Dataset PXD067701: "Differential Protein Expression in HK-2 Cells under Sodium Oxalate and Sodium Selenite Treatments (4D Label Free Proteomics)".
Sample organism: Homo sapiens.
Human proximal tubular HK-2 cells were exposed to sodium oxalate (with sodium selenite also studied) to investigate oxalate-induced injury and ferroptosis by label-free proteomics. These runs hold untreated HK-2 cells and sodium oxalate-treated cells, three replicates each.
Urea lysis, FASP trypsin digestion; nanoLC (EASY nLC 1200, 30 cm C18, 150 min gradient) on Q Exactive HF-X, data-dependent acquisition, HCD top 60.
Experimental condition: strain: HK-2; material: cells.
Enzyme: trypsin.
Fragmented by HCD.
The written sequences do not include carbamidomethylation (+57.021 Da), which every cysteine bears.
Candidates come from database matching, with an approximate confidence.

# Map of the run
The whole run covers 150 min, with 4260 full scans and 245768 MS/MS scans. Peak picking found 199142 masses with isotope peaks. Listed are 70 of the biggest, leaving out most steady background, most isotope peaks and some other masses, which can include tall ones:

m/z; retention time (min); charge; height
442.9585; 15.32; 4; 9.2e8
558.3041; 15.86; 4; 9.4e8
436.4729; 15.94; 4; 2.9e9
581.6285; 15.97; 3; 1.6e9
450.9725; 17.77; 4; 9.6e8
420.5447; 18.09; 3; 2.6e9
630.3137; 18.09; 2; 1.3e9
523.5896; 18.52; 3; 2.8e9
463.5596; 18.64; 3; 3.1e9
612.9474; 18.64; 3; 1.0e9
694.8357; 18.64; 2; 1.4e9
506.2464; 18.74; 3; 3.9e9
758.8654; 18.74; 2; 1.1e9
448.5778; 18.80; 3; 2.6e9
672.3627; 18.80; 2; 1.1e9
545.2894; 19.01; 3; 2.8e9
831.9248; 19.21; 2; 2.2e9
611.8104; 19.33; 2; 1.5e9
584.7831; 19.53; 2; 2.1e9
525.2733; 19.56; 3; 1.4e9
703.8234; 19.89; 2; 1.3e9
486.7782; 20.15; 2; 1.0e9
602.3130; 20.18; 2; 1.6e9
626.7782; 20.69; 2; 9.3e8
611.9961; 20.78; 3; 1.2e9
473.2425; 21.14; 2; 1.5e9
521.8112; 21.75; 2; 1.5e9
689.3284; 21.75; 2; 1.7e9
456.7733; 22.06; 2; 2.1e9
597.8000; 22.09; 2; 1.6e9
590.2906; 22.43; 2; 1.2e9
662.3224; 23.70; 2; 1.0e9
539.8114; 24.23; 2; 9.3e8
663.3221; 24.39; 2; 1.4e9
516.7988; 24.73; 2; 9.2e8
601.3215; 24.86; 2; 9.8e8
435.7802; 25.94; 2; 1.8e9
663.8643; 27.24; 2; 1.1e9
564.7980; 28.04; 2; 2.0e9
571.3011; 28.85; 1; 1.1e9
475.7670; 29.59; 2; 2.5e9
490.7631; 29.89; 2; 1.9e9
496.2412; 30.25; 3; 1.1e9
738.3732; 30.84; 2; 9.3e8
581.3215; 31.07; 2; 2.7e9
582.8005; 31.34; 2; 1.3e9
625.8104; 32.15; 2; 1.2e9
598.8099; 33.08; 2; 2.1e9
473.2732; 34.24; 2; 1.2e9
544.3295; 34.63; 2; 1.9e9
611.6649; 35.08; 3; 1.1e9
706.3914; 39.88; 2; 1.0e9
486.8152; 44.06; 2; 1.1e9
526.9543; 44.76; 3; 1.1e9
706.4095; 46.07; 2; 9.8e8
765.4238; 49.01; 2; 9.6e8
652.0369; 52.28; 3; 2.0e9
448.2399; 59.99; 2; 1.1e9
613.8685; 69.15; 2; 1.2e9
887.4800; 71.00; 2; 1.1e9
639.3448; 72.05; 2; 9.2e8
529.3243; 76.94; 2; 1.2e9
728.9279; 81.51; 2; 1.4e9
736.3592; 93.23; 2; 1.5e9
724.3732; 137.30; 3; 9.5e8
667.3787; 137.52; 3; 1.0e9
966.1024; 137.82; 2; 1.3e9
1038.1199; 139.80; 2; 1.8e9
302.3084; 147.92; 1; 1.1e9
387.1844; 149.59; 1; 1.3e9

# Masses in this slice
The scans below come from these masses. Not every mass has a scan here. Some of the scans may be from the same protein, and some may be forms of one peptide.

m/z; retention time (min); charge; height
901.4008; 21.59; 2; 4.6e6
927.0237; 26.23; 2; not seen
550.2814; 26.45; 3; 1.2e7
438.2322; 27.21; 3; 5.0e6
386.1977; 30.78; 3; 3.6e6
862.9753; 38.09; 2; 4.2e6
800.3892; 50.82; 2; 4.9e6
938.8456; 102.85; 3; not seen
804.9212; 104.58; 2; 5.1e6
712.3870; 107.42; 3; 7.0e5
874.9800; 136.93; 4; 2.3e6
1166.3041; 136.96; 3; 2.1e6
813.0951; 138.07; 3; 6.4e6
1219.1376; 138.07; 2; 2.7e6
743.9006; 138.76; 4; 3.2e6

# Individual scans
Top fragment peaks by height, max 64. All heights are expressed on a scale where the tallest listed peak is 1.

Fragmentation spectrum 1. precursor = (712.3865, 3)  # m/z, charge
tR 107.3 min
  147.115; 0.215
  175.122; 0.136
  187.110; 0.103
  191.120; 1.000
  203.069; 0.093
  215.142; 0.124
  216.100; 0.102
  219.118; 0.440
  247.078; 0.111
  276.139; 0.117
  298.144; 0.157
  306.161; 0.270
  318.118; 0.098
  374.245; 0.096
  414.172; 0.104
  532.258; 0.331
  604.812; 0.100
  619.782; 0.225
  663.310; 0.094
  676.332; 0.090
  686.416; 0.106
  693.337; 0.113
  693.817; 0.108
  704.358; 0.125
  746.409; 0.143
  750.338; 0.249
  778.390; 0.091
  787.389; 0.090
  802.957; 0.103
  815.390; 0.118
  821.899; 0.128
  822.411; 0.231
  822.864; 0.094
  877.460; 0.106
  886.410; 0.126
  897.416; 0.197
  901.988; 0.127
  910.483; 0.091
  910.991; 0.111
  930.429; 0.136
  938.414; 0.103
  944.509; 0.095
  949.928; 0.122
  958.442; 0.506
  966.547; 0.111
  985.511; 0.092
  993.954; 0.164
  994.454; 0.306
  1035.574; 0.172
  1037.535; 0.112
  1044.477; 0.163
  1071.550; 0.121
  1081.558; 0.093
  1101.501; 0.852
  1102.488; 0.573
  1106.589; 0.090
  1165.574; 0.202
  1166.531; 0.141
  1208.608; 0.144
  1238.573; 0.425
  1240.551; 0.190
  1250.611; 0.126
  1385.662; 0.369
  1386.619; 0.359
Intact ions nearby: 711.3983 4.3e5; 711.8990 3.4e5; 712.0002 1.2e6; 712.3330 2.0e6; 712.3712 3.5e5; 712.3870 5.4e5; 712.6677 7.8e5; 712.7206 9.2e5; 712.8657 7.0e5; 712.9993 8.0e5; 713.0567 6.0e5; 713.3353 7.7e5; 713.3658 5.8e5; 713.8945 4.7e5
Annotation:
- 147.115: y1+
- 203.069: b2+
- 298.144: b3-H2O+
- 604.812: y9++
- 746.409: y12++
- 802.957: y13++
- 901.988: y15-NH3++
- 910.483: y15++
- 910.991: y15++ iso1
- 1071.550: y8+
- 1208.608: y9+
Best candidate: DSLNTLVALHQLYQYTQK
Certainty: fair
From: Plexin-B2 (PLXNB2, O15031), if the peptide is right

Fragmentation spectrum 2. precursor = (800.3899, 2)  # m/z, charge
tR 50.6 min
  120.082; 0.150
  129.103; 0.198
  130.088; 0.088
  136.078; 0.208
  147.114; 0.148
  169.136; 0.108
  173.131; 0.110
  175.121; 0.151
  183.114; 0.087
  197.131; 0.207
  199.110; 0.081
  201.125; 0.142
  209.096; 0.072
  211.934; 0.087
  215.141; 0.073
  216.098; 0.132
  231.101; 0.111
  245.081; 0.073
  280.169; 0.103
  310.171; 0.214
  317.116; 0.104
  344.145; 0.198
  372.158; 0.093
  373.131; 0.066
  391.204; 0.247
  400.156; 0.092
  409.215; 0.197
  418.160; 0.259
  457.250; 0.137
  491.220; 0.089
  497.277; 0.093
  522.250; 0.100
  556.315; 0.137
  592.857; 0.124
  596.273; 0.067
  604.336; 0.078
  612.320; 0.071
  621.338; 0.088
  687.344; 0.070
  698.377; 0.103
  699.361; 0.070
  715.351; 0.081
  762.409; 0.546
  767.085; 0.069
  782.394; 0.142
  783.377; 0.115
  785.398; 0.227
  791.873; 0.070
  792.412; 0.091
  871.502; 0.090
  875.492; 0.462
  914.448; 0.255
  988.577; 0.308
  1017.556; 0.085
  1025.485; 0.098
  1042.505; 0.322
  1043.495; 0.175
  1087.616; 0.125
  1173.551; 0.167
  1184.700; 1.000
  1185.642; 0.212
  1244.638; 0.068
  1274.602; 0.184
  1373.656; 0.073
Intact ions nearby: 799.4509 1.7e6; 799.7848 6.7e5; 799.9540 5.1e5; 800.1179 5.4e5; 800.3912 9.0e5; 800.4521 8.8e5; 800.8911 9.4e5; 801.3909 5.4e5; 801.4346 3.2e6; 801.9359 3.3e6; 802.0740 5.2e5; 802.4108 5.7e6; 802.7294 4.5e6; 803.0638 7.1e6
Annotation:
- 120.082: imm(F)
- 175.121: y1+
- 199.110: a2+
- 209.096: b2-H2O+
- 409.215: b4-H2O+
- 687.344: y12++
- 698.377: y6+
- 785.398: y7+
- 791.873: precursor-NH3++
- 914.448: y8+
- 1025.485: y9-NH3+
- 1042.505: y9+
- 1173.551: y10+
- 1274.602: y11+
- 1373.656: y12+
Best candidate: EPVTMQESGTFAFR
Certainty: firm
From: Plexin-B2 (PLXNB2, O15031)

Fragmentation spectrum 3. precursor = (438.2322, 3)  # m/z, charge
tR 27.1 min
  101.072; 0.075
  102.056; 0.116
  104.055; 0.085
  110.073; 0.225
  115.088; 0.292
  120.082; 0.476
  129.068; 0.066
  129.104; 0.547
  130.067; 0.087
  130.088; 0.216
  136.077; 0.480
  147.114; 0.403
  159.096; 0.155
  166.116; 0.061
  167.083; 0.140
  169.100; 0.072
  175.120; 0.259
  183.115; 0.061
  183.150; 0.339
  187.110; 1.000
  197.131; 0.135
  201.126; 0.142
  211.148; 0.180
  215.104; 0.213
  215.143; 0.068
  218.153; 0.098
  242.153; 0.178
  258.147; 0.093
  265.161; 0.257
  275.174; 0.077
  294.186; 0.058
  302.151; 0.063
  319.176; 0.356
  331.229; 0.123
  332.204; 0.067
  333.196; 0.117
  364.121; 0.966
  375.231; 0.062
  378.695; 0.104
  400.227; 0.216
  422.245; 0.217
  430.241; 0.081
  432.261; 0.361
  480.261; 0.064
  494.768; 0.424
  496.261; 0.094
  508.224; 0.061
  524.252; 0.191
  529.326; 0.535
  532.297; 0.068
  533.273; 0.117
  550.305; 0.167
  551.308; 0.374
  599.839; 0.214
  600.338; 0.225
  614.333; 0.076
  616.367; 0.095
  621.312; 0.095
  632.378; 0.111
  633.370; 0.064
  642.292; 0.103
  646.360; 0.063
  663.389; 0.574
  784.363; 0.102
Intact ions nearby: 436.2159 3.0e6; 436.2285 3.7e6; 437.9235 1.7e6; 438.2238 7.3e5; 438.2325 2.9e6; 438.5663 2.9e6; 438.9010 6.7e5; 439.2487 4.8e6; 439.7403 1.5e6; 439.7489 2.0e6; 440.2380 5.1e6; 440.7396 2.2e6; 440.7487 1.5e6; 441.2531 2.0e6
Annotation:
- 102.056: imm(E)
- 110.073: imm(H)
- 136.077: imm(Y)
- 175.120: y1+
- 265.161: y5++
- 302.151: y3-NH3+
- 319.176: y3+
- 432.261: y4+
- 524.252: b5+
Best candidate: GSEHLPYPLGSR
Certainty: good
From: Plexin-B2 (PLXNB2, O15031)

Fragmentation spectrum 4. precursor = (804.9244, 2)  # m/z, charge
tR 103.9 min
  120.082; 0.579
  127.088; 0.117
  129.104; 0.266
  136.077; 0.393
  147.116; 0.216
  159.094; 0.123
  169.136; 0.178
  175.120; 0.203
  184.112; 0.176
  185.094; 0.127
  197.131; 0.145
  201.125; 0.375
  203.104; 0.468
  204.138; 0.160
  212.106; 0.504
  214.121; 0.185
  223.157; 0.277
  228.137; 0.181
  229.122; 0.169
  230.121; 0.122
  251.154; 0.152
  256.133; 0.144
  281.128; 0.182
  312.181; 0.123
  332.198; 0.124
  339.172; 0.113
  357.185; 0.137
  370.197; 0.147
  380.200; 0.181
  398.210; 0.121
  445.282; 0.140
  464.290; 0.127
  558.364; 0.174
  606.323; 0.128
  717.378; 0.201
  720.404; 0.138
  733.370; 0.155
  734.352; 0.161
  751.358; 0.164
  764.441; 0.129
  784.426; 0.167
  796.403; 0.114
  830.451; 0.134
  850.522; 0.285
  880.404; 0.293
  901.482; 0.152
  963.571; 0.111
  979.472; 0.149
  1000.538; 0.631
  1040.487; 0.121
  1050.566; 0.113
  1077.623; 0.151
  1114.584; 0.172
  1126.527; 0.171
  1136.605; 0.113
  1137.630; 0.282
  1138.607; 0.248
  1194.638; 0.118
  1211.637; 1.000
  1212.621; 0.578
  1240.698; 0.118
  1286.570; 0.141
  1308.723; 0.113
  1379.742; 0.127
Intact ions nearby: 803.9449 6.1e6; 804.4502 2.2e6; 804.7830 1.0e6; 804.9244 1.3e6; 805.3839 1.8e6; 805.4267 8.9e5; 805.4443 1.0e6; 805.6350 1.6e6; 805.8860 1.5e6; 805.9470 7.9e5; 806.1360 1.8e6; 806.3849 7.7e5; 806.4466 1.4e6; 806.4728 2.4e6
Annotation:
- 120.082: imm(F)
- 136.077: imm(Y)
- 175.120: y1+
- 281.128: b4-H2O+
- 380.200: b5-H2O+
- 398.210: b5+
- 606.323: y10++
- 733.370: y5+
- 796.403: precursor-NH3++
- 1000.538: y8+
- 1114.584: y9+
- 1211.637: y10+
Best candidate: GGSPVPNPGIFFTYR
Certainty: good
From: Plexin-B2 (PLXNB2, O15031)

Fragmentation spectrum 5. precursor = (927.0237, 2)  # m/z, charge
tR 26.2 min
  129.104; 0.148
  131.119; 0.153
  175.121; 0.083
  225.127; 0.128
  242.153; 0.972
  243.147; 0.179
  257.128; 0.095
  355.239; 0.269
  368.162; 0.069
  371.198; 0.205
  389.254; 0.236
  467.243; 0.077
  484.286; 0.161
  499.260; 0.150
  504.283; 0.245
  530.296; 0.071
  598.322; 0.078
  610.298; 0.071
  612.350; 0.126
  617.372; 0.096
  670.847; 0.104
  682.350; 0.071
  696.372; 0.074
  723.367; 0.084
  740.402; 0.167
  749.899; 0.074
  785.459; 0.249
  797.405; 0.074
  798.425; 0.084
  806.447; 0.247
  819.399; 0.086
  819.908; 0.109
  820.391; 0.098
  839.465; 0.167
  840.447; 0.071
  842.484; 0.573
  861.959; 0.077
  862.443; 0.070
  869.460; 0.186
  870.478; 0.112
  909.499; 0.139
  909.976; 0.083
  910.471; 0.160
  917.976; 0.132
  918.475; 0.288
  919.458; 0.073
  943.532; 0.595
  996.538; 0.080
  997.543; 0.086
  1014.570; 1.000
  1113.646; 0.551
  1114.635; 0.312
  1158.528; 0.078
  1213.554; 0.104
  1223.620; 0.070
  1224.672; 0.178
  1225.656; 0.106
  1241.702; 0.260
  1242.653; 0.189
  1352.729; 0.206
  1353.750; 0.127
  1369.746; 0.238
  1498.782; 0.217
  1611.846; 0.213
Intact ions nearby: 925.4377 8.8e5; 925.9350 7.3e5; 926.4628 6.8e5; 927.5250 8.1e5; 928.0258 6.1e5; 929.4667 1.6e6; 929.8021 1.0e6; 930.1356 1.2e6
Annotation:
- 129.104: y1-H2O+
- 225.127: b2-NH3+
- 242.153: b2+
- 243.147: internal NK
- 257.128: internal QQ
- 355.239: b3+
- 371.198: internal QLE
- 389.254: y3+
- 484.286: b4+
- 499.260: internal QLEQ
- 504.283: y4+
- 612.350: y12-H2O++
- 617.372: y5+
- 723.367: b6-NH3+
- 740.402: b6+
- 749.899: y14++
- 785.459: y7+
- 806.447: y15++
- 839.465: b7+
- 842.484: y8+
- 861.959: y16-NH3++
- 870.478: y16++
- 943.532: y9+
- 997.543: y10-NH3+
- 1014.570: y10+
- 1113.646: y11+
- 1224.672: y12-NH3+
- 1241.702: y12+
- 1352.729: y13-NH3+
- 1369.746: y13+
- 1498.782: y14+
Best candidate: LQLEQQVATGPALDNKK
Certainty: firm
From: Plexin-B2 (PLXNB2, O15031)

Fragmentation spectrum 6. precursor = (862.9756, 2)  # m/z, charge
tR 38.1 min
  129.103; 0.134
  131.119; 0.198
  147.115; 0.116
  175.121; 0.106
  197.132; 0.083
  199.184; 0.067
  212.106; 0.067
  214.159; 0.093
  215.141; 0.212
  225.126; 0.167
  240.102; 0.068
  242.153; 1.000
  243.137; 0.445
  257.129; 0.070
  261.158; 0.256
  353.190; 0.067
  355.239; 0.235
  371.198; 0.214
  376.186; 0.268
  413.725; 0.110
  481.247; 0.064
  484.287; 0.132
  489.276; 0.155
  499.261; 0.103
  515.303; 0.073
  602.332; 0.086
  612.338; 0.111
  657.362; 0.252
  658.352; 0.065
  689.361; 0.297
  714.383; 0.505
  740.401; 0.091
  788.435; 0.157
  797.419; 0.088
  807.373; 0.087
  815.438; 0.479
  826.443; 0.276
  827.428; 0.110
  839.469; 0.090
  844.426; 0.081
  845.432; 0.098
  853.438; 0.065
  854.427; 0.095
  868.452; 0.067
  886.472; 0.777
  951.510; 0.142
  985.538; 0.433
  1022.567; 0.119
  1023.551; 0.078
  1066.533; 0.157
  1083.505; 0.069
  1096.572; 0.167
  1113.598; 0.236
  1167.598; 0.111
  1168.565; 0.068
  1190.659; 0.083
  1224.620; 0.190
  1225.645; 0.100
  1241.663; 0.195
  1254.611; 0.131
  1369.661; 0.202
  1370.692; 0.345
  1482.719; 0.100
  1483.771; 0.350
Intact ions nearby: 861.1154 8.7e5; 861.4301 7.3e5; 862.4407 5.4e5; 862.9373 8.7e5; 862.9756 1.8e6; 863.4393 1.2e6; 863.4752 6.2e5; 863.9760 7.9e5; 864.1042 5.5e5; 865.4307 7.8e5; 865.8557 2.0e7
Compared with scan 5, the neutral mass is about 128.10 Da lighter. Recurring here: scan 5's b2+, b3+, b4+, b6+ and b7+. Shifted by that mass: scan 5's y3+ to 261.158 (y2+ here), y4+ to 376.186 (y3+ here), y5+ to 489.276 (y4+ here), y7+ to 657.362 (y6+ here), y8+ to 714.383 (y7+ here).
Annotation:
- 129.103: y1-H2O+
- 147.115: y1+
- 214.159: a2+
- 215.141: internal LE-CO
- 225.126: b2-NH3+
- 242.153: b2+
- 243.137: internal LE
- 257.129: internal QQ
- 261.158: y2+
- 355.239: b3+
- 371.198: internal QLE
- 376.186: y3+
- 484.287: b4+
- 489.276: y4+
- 612.338: b5+
- 657.362: y6+
- 714.383: y7+
- 740.401: b6+
- 797.419: y8-H2O+
- 815.438: y8+
- 839.469: b7+
- 868.452: y9-H2O+
- 886.472: y9+
- 985.538: y10+
- 1096.572: y11-NH3+
- 1113.598: y11+
- 1224.620: y12-NH3+
- 1241.663: y12+
- 1370.692: y13+
- 1483.771: y14+
Best candidate: LQLEQQVATGPALDNK
Certainty: firm
From: Plexin-B2 (PLXNB2, O15031)

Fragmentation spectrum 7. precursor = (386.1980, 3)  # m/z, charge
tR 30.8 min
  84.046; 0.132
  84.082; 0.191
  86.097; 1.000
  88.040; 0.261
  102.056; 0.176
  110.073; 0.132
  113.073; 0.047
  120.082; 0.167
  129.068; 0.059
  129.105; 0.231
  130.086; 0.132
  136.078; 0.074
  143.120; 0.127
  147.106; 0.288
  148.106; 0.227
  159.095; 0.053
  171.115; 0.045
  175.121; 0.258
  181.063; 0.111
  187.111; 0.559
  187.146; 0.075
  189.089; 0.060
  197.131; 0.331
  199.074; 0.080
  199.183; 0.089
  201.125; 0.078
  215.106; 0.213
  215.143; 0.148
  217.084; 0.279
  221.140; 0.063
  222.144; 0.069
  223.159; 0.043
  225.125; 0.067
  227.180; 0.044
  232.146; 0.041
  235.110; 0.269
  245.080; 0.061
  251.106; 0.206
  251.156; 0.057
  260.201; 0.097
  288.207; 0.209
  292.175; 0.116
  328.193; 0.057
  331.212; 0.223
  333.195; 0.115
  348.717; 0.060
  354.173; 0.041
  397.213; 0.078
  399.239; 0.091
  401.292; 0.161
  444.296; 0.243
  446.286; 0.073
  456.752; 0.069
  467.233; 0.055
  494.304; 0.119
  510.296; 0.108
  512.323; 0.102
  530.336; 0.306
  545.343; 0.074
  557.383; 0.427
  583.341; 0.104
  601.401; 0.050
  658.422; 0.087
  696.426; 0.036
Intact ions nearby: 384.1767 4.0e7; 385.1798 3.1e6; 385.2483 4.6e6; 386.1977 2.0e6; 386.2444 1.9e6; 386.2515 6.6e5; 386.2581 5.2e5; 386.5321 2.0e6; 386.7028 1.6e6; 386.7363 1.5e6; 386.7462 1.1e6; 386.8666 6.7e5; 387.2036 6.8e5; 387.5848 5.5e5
Annotation:
- 84.046: imm(E-H2O)
- 84.082: imm(K-NH3)
- 86.097: imm(L/I)
- 88.040: a1+
- 102.056: imm(E)
- 110.073: imm(H)
- 129.105: y1-H2O+
- 130.086: y1-NH3+
- 159.095: imm(W)
- 217.084: a2+
- 245.080: b2+
- 292.175: y4++
- 333.195: y2+
- 348.717: y5++
- 399.239: y6++
- 446.286: y3+
- 456.752: y7++
- 583.341: y4+
- 696.426: y5+
Best candidate: DEDTIHIWK
Certainty: fair
From: Plexin-B2 (PLXNB2, O15031), if the peptide is right

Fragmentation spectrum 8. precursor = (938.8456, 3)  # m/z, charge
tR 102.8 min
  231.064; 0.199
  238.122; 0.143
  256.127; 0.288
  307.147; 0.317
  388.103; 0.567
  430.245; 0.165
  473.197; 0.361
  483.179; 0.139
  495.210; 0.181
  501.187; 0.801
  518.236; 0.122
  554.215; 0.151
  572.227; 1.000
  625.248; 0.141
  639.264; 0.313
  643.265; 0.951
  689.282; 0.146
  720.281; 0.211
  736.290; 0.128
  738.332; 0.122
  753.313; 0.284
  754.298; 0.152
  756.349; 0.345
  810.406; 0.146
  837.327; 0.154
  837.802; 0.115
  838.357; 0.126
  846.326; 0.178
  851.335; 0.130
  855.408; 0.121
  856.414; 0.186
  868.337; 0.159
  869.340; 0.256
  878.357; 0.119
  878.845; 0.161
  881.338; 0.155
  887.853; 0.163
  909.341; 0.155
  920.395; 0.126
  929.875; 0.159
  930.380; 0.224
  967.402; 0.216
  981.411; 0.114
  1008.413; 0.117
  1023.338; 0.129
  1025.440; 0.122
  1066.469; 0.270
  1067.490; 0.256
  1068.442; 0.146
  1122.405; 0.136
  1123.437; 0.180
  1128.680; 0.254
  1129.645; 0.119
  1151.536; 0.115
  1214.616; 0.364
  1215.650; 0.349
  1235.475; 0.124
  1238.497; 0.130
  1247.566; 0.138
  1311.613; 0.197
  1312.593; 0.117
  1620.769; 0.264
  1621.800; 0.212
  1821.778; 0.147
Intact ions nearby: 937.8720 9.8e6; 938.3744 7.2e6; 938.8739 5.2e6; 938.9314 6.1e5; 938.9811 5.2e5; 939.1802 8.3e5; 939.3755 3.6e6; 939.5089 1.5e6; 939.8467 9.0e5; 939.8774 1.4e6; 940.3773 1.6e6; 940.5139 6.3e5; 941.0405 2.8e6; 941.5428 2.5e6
Annotation:
- 256.127: b3-H2O+
- 430.245: y4+
- 1214.616: y21++
Best candidate: ATTLPTDFNYNVDTLVQLHLKPGTR
Certainty: tentative
From: Condensin complex subunit 2 (NCAPH, Q15003), if the peptide is right

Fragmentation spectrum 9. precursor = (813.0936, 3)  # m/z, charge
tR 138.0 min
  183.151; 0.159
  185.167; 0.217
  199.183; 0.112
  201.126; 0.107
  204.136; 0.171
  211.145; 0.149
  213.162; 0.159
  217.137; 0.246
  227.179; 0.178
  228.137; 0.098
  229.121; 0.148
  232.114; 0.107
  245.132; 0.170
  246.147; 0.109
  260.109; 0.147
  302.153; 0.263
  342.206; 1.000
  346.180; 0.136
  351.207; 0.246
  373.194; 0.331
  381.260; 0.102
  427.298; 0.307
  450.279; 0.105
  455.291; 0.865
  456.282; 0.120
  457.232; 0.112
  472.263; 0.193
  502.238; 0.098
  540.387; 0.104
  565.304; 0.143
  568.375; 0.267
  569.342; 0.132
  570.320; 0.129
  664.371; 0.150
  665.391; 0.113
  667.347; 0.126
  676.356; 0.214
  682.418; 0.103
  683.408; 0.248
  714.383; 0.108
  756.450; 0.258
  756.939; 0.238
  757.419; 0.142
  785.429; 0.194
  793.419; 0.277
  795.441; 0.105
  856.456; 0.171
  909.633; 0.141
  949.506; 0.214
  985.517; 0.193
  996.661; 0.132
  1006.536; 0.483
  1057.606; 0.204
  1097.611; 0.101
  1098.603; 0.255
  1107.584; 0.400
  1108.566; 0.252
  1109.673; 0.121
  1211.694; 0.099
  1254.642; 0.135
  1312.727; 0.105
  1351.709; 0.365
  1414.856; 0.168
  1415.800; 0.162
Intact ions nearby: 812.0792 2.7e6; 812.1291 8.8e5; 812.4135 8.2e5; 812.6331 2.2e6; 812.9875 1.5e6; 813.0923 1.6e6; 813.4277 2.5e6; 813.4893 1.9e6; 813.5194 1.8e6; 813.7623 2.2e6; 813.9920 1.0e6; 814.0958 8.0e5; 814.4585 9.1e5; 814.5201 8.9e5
Annotation:
- 185.167: a2+
- 204.136: y2+
- 213.162: b2+
- 342.206: internal VIE
- 346.180: internal TPF
- 351.207: y3+
- 373.194: b3+
- 450.279: y4+
- 472.263: b4+
- 502.238: internal CVIE
- 565.304: y5+
- 664.371: y6+
- 667.347: y13-H2O++
- 676.356: y13++
- 714.383: b6+
- 785.429: b7+
- 793.419: y7+
- 856.456: b8+
- 949.506: y9+
- 985.517: b9+
- 1006.536: y10+
- 1107.584: y11+
- 1254.642: y12+
- 1351.709: y13+
Best candidate: IVCVIEAAETPFTGGVEVDVFGK
Certainty: firm
From: Plexin-B2 (PLXNB2, O15031)

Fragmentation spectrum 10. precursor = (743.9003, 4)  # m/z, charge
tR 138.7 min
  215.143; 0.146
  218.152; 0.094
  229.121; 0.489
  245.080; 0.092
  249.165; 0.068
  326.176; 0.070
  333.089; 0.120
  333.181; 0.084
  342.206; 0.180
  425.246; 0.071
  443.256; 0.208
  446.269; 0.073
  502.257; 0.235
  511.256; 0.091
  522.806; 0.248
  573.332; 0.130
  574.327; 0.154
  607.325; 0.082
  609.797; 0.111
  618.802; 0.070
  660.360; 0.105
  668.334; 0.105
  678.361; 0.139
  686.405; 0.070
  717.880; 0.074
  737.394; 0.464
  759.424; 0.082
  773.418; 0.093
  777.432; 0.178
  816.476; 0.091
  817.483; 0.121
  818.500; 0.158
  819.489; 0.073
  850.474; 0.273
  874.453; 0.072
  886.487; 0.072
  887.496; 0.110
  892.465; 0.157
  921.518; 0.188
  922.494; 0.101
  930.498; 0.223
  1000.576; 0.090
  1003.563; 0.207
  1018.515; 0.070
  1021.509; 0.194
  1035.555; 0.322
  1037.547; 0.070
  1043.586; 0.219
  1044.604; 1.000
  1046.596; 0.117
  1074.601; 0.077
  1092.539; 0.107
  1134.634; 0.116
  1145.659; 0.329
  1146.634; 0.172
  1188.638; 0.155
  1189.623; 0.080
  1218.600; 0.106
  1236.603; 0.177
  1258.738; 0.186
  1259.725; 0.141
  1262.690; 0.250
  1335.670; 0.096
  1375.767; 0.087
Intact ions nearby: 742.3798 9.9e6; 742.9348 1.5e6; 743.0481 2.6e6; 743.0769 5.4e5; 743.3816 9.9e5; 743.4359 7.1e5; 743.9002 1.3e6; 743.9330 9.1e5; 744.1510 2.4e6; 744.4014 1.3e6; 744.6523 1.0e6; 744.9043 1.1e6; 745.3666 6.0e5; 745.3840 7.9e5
Annotation:
- 215.143: a2+
- 218.152: y2+
- 245.080: internal DE
- 333.181: y3+
- 446.269: y4+
- 502.257: b9-H2O++
- 511.256: b9++
- 574.327: y5+
- 607.325: b5+
- 609.797: b12-H2O++
- 618.802: b12++
- 660.360: b6-H2O+
- 668.334: b13++
- 678.361: b6+
- 717.880: b14++
- 737.394: y6+
- 759.424: b7-H2O+
- 777.432: b7+
- 850.474: y7+
- 874.453: b8-H2O+
- 892.465: b8+
- 921.518: y8+
- 1018.515: y9-NH3+
- 1021.509: b9+
- 1035.555: y9+
- 1092.539: b10+
- 1134.634: y10+
- 1188.638: y11-NH3+
- 1218.600: b12-H2O+
- 1236.603: b12+
- 1262.690: y12+
- 1335.670: b13+
- 1375.767: y13+
Best candidate: ELNHLAVDEASGVVYLGAVNALYQLDAK
Certainty: firm
From: Plexin-B2 (PLXNB2, O15031)
Apparently also in the isolation window: VEITPESILSALSK (2+, m/z 743.93): b2+ 229.121, b3+ 342.206, b4+ 443.256, y10+ 1044.604, y11+ 1145.659, y12+ 1258.738

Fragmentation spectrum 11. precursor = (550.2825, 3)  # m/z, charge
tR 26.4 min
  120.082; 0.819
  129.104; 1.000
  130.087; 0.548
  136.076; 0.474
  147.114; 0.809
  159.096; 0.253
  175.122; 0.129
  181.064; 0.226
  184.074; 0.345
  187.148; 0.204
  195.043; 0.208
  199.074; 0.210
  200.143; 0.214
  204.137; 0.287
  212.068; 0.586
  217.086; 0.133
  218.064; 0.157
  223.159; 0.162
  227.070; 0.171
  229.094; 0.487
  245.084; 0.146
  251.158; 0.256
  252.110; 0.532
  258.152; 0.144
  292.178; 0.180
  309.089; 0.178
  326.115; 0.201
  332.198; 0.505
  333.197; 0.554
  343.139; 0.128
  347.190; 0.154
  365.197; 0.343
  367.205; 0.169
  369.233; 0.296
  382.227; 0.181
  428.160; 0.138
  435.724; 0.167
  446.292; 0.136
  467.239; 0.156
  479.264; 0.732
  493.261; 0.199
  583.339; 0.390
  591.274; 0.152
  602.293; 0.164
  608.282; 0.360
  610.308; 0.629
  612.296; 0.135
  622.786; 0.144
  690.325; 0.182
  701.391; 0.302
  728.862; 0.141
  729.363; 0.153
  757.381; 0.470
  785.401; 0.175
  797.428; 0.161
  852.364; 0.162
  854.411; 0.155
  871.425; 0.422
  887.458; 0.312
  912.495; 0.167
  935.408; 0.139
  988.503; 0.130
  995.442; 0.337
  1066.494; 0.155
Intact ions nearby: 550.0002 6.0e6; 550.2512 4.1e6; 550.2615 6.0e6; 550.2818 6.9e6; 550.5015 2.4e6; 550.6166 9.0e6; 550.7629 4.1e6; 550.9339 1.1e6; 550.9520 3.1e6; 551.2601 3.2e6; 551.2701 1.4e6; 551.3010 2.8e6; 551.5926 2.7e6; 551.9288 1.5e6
Annotation:
- 129.104: y1-H2O+
- 130.087: y1-NH3+
- 147.114: y1+
- 159.096: imm(W)
- 252.110: b2+
- 292.178: y4++
- 333.197: y2+
- 347.190: b3-H2O+
- 365.197: b3+
- 493.261: b4+
- 583.339: y4+
- 608.282: b5+
- 852.364: b7+
- 912.495: y7+
- 935.408: b8-H2O+
- 1066.494: b9+
Best candidate: HNIQDEDTIHIWK
Certainty: firm
From: Plexin-B2 (PLXNB2, O15031)

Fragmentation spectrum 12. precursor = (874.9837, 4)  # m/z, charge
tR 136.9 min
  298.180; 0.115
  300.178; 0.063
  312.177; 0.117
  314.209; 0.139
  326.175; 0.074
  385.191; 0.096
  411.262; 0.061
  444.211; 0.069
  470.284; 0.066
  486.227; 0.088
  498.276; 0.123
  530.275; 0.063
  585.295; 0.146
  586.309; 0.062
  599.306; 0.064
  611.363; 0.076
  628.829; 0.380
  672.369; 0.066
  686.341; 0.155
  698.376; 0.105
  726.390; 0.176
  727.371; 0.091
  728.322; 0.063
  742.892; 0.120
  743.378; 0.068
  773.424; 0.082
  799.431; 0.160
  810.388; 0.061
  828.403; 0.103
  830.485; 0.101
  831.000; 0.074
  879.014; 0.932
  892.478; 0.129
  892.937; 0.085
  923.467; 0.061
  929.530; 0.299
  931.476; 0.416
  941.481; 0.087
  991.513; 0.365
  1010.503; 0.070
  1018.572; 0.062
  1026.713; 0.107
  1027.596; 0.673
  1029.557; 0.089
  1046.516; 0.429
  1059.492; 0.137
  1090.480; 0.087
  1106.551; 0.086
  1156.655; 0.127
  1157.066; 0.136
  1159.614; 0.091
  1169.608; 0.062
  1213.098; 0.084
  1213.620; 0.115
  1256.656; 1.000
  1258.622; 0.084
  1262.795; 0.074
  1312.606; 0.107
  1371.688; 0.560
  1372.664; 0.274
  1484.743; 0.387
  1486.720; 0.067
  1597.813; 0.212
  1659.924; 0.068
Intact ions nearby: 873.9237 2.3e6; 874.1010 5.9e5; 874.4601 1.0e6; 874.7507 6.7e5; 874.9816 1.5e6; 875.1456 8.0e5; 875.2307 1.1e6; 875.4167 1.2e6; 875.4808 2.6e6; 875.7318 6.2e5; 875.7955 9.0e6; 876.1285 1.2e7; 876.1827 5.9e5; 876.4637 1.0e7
Annotation:
- 298.180: internal SIP
- 314.209: internal VTI
- 411.262: internal IPVT
- 486.227: b5+
- 585.295: b6+
- 698.376: b7+
- 830.485: y15++
- 879.014: y16++
- 929.530: y17++
- 1018.572: y19-H2O++
- 1027.596: y19++
- 1059.492: b10+
- 1262.795: y11+
- 1312.606: b13-H2O+
- 1371.688: b27++
- 1659.924: y15+
Best candidate: VEGEAVICNSPSSIPVTPPGQDHVAVTIQLLLR
Certainty: good
From: Plexin-B2 (PLXNB2, O15031)

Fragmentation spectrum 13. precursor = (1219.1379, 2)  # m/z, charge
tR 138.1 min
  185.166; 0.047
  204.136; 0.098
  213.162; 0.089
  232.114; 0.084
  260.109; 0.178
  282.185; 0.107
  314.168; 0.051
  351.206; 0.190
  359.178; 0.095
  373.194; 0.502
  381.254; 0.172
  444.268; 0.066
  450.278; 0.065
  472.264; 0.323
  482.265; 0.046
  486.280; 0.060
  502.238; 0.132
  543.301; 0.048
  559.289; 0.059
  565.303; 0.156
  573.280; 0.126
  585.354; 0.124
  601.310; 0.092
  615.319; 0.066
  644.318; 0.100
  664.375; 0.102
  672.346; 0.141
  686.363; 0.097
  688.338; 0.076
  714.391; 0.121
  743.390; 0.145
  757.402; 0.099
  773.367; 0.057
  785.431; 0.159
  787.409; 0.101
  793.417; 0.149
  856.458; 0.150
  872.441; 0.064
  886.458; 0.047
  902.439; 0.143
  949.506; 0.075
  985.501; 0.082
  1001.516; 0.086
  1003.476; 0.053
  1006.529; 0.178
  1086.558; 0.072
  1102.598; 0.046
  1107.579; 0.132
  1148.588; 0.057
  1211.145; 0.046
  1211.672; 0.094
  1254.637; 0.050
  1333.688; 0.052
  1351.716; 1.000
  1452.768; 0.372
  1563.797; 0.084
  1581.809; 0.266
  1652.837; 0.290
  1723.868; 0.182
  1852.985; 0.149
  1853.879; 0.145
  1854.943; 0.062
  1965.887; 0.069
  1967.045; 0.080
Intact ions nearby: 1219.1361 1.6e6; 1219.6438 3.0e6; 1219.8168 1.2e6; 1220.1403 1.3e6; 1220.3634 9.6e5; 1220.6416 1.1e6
Same neutral mass as scan 9, at another charge and at about the same time. Shared peaks include scan 9's y5+, y6+, y7+, y9+, y10+, y11+, y12+ and y13+.
Annotation:
- 185.166: a2+
- 204.136: y2+
- 213.162: b2+
- 232.114: internal VC-CO
- 260.109: internal VC
- 351.206: y3+
- 359.178: internal VCV
- 373.194: b3+
- 444.268: a4+
- 450.278: y4+
- 472.264: b4+
- 502.238: internal CVIE
- 559.289: internal PFTGGV
- 565.303: y5+
- 585.354: b5+
- 664.375: y6+
- 714.391: b6+
- 785.431: b7+
- 793.417: y7+
- 856.458: b8+
- 949.506: y9+
- 985.501: b9+
- 1006.529: y10+
- 1086.558: b10+
- 1107.579: y11+
- 1254.637: y12+
- 1333.688: y13-H2O+
- 1351.716: y13+
- 1452.768: y14+
- 1563.797: y15-H2O+
- 1581.809: y15+
- 1652.837: y16+
- 1723.868: y17+
- 1854.943: b18-H2O+
Best candidate: IVCVIEAAETPFTGGVEVDVFGK
Certainty: firm
From: Plexin-B2 (PLXNB2, O15031)

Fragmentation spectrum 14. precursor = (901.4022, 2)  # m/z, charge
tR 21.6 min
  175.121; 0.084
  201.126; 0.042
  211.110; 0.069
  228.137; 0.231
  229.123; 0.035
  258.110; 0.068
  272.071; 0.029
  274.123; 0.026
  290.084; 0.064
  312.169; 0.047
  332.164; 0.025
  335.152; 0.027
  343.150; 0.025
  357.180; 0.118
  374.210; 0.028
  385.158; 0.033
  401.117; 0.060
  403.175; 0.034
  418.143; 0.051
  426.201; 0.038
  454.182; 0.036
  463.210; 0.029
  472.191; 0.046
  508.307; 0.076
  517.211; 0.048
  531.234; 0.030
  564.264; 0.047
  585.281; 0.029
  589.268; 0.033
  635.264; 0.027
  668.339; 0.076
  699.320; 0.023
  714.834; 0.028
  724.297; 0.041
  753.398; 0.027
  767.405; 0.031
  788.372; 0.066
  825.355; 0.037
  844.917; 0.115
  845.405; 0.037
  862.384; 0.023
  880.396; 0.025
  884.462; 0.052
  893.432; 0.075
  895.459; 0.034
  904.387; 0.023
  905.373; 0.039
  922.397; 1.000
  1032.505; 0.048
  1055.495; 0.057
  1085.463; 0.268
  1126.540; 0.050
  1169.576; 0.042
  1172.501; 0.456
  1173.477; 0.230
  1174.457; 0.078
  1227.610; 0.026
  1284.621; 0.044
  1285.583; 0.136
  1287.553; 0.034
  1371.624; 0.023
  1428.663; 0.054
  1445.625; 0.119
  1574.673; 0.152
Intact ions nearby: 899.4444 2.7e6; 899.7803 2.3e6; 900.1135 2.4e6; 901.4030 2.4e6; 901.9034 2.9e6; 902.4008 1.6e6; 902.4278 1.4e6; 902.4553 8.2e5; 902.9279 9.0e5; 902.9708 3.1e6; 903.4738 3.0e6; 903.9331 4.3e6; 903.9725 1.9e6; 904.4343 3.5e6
Annotation:
- 175.121: y1+
- 201.126: internal LS
- 211.110: b2-NH3+
- 228.137: b2+
- 258.110: internal QE
- 272.071: internal EC-H2O
- 274.123: internal CL
- 290.084: internal EC
- 335.152: y2+
- 357.180: b3+
- 418.143: internal QEC
- 463.210: y3+
- 517.211: b4+
- 564.264: y4+
- 699.320: b6-H2O+
- 724.297: y5+
- 825.355: y6+
- 862.384: b7-H2O+
- 880.396: b7+
- 904.387: y7-H2O+
- 905.373: y7-NH3+
- 922.397: y7+
- 1085.463: y8+
- 1172.501: y9+
- 1285.583: y10+
- 1445.625: y11+
- 1574.673: y12+
Best candidate: VQECLSYPTCTQCR
Certainty: firm
From: Plexin-B2 (PLXNB2, O15031)

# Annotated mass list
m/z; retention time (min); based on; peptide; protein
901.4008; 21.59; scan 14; VQECLSYPTCTQCR; PLXNB2
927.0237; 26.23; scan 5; LQLEQQVATGPALDNKK; PLXNB2
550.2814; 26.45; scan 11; HNIQDEDTIHIWK; PLXNB2
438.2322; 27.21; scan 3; GSEHLPYPLGSR; PLXNB2
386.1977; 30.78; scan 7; DEDTIHIWK (uncertain); PLXNB2, if the peptide is right
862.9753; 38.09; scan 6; LQLEQQVATGPALDNK; PLXNB2
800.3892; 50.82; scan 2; EPVTMQESGTFAFR; PLXNB2
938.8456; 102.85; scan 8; ATTLPTDFNYNVDTLVQLHLKPGTR (uncertain); NCAPH, if the peptide is right
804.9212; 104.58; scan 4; GGSPVPNPGIFFTYR; PLXNB2
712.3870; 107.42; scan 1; DSLNTLVALHQLYQYTQK (uncertain); PLXNB2, if the peptide is right
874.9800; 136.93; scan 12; VEGEAVICNSPSSIPVTPPGQDHVAVTIQLLLR; PLXNB2
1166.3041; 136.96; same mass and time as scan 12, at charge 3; VEGEAVICNSPSSIPVTPPGQDHVAVTIQLLLR; PLXNB2
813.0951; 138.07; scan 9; IVCVIEAAETPFTGGVEVDVFGK; PLXNB2
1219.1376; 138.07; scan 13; IVCVIEAAETPFTGGVEVDVFGK; PLXNB2
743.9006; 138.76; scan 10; ELNHLAVDEASGVVYLGAVNALYQLDAK; PLXNB2

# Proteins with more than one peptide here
- Scans 2, 3, 4, 5, 6, 9, 10, 11, 12, 13 and 14: 10 peptides of Plexin-B2 (PLXNB2, O15031). These scans cover residues 33-77, 365-376, 466-479, 567-599, 711-724, 858-880, 966-980 and 1668-1680 of its 1838 residues. Scans 1 and 7 may belong here too.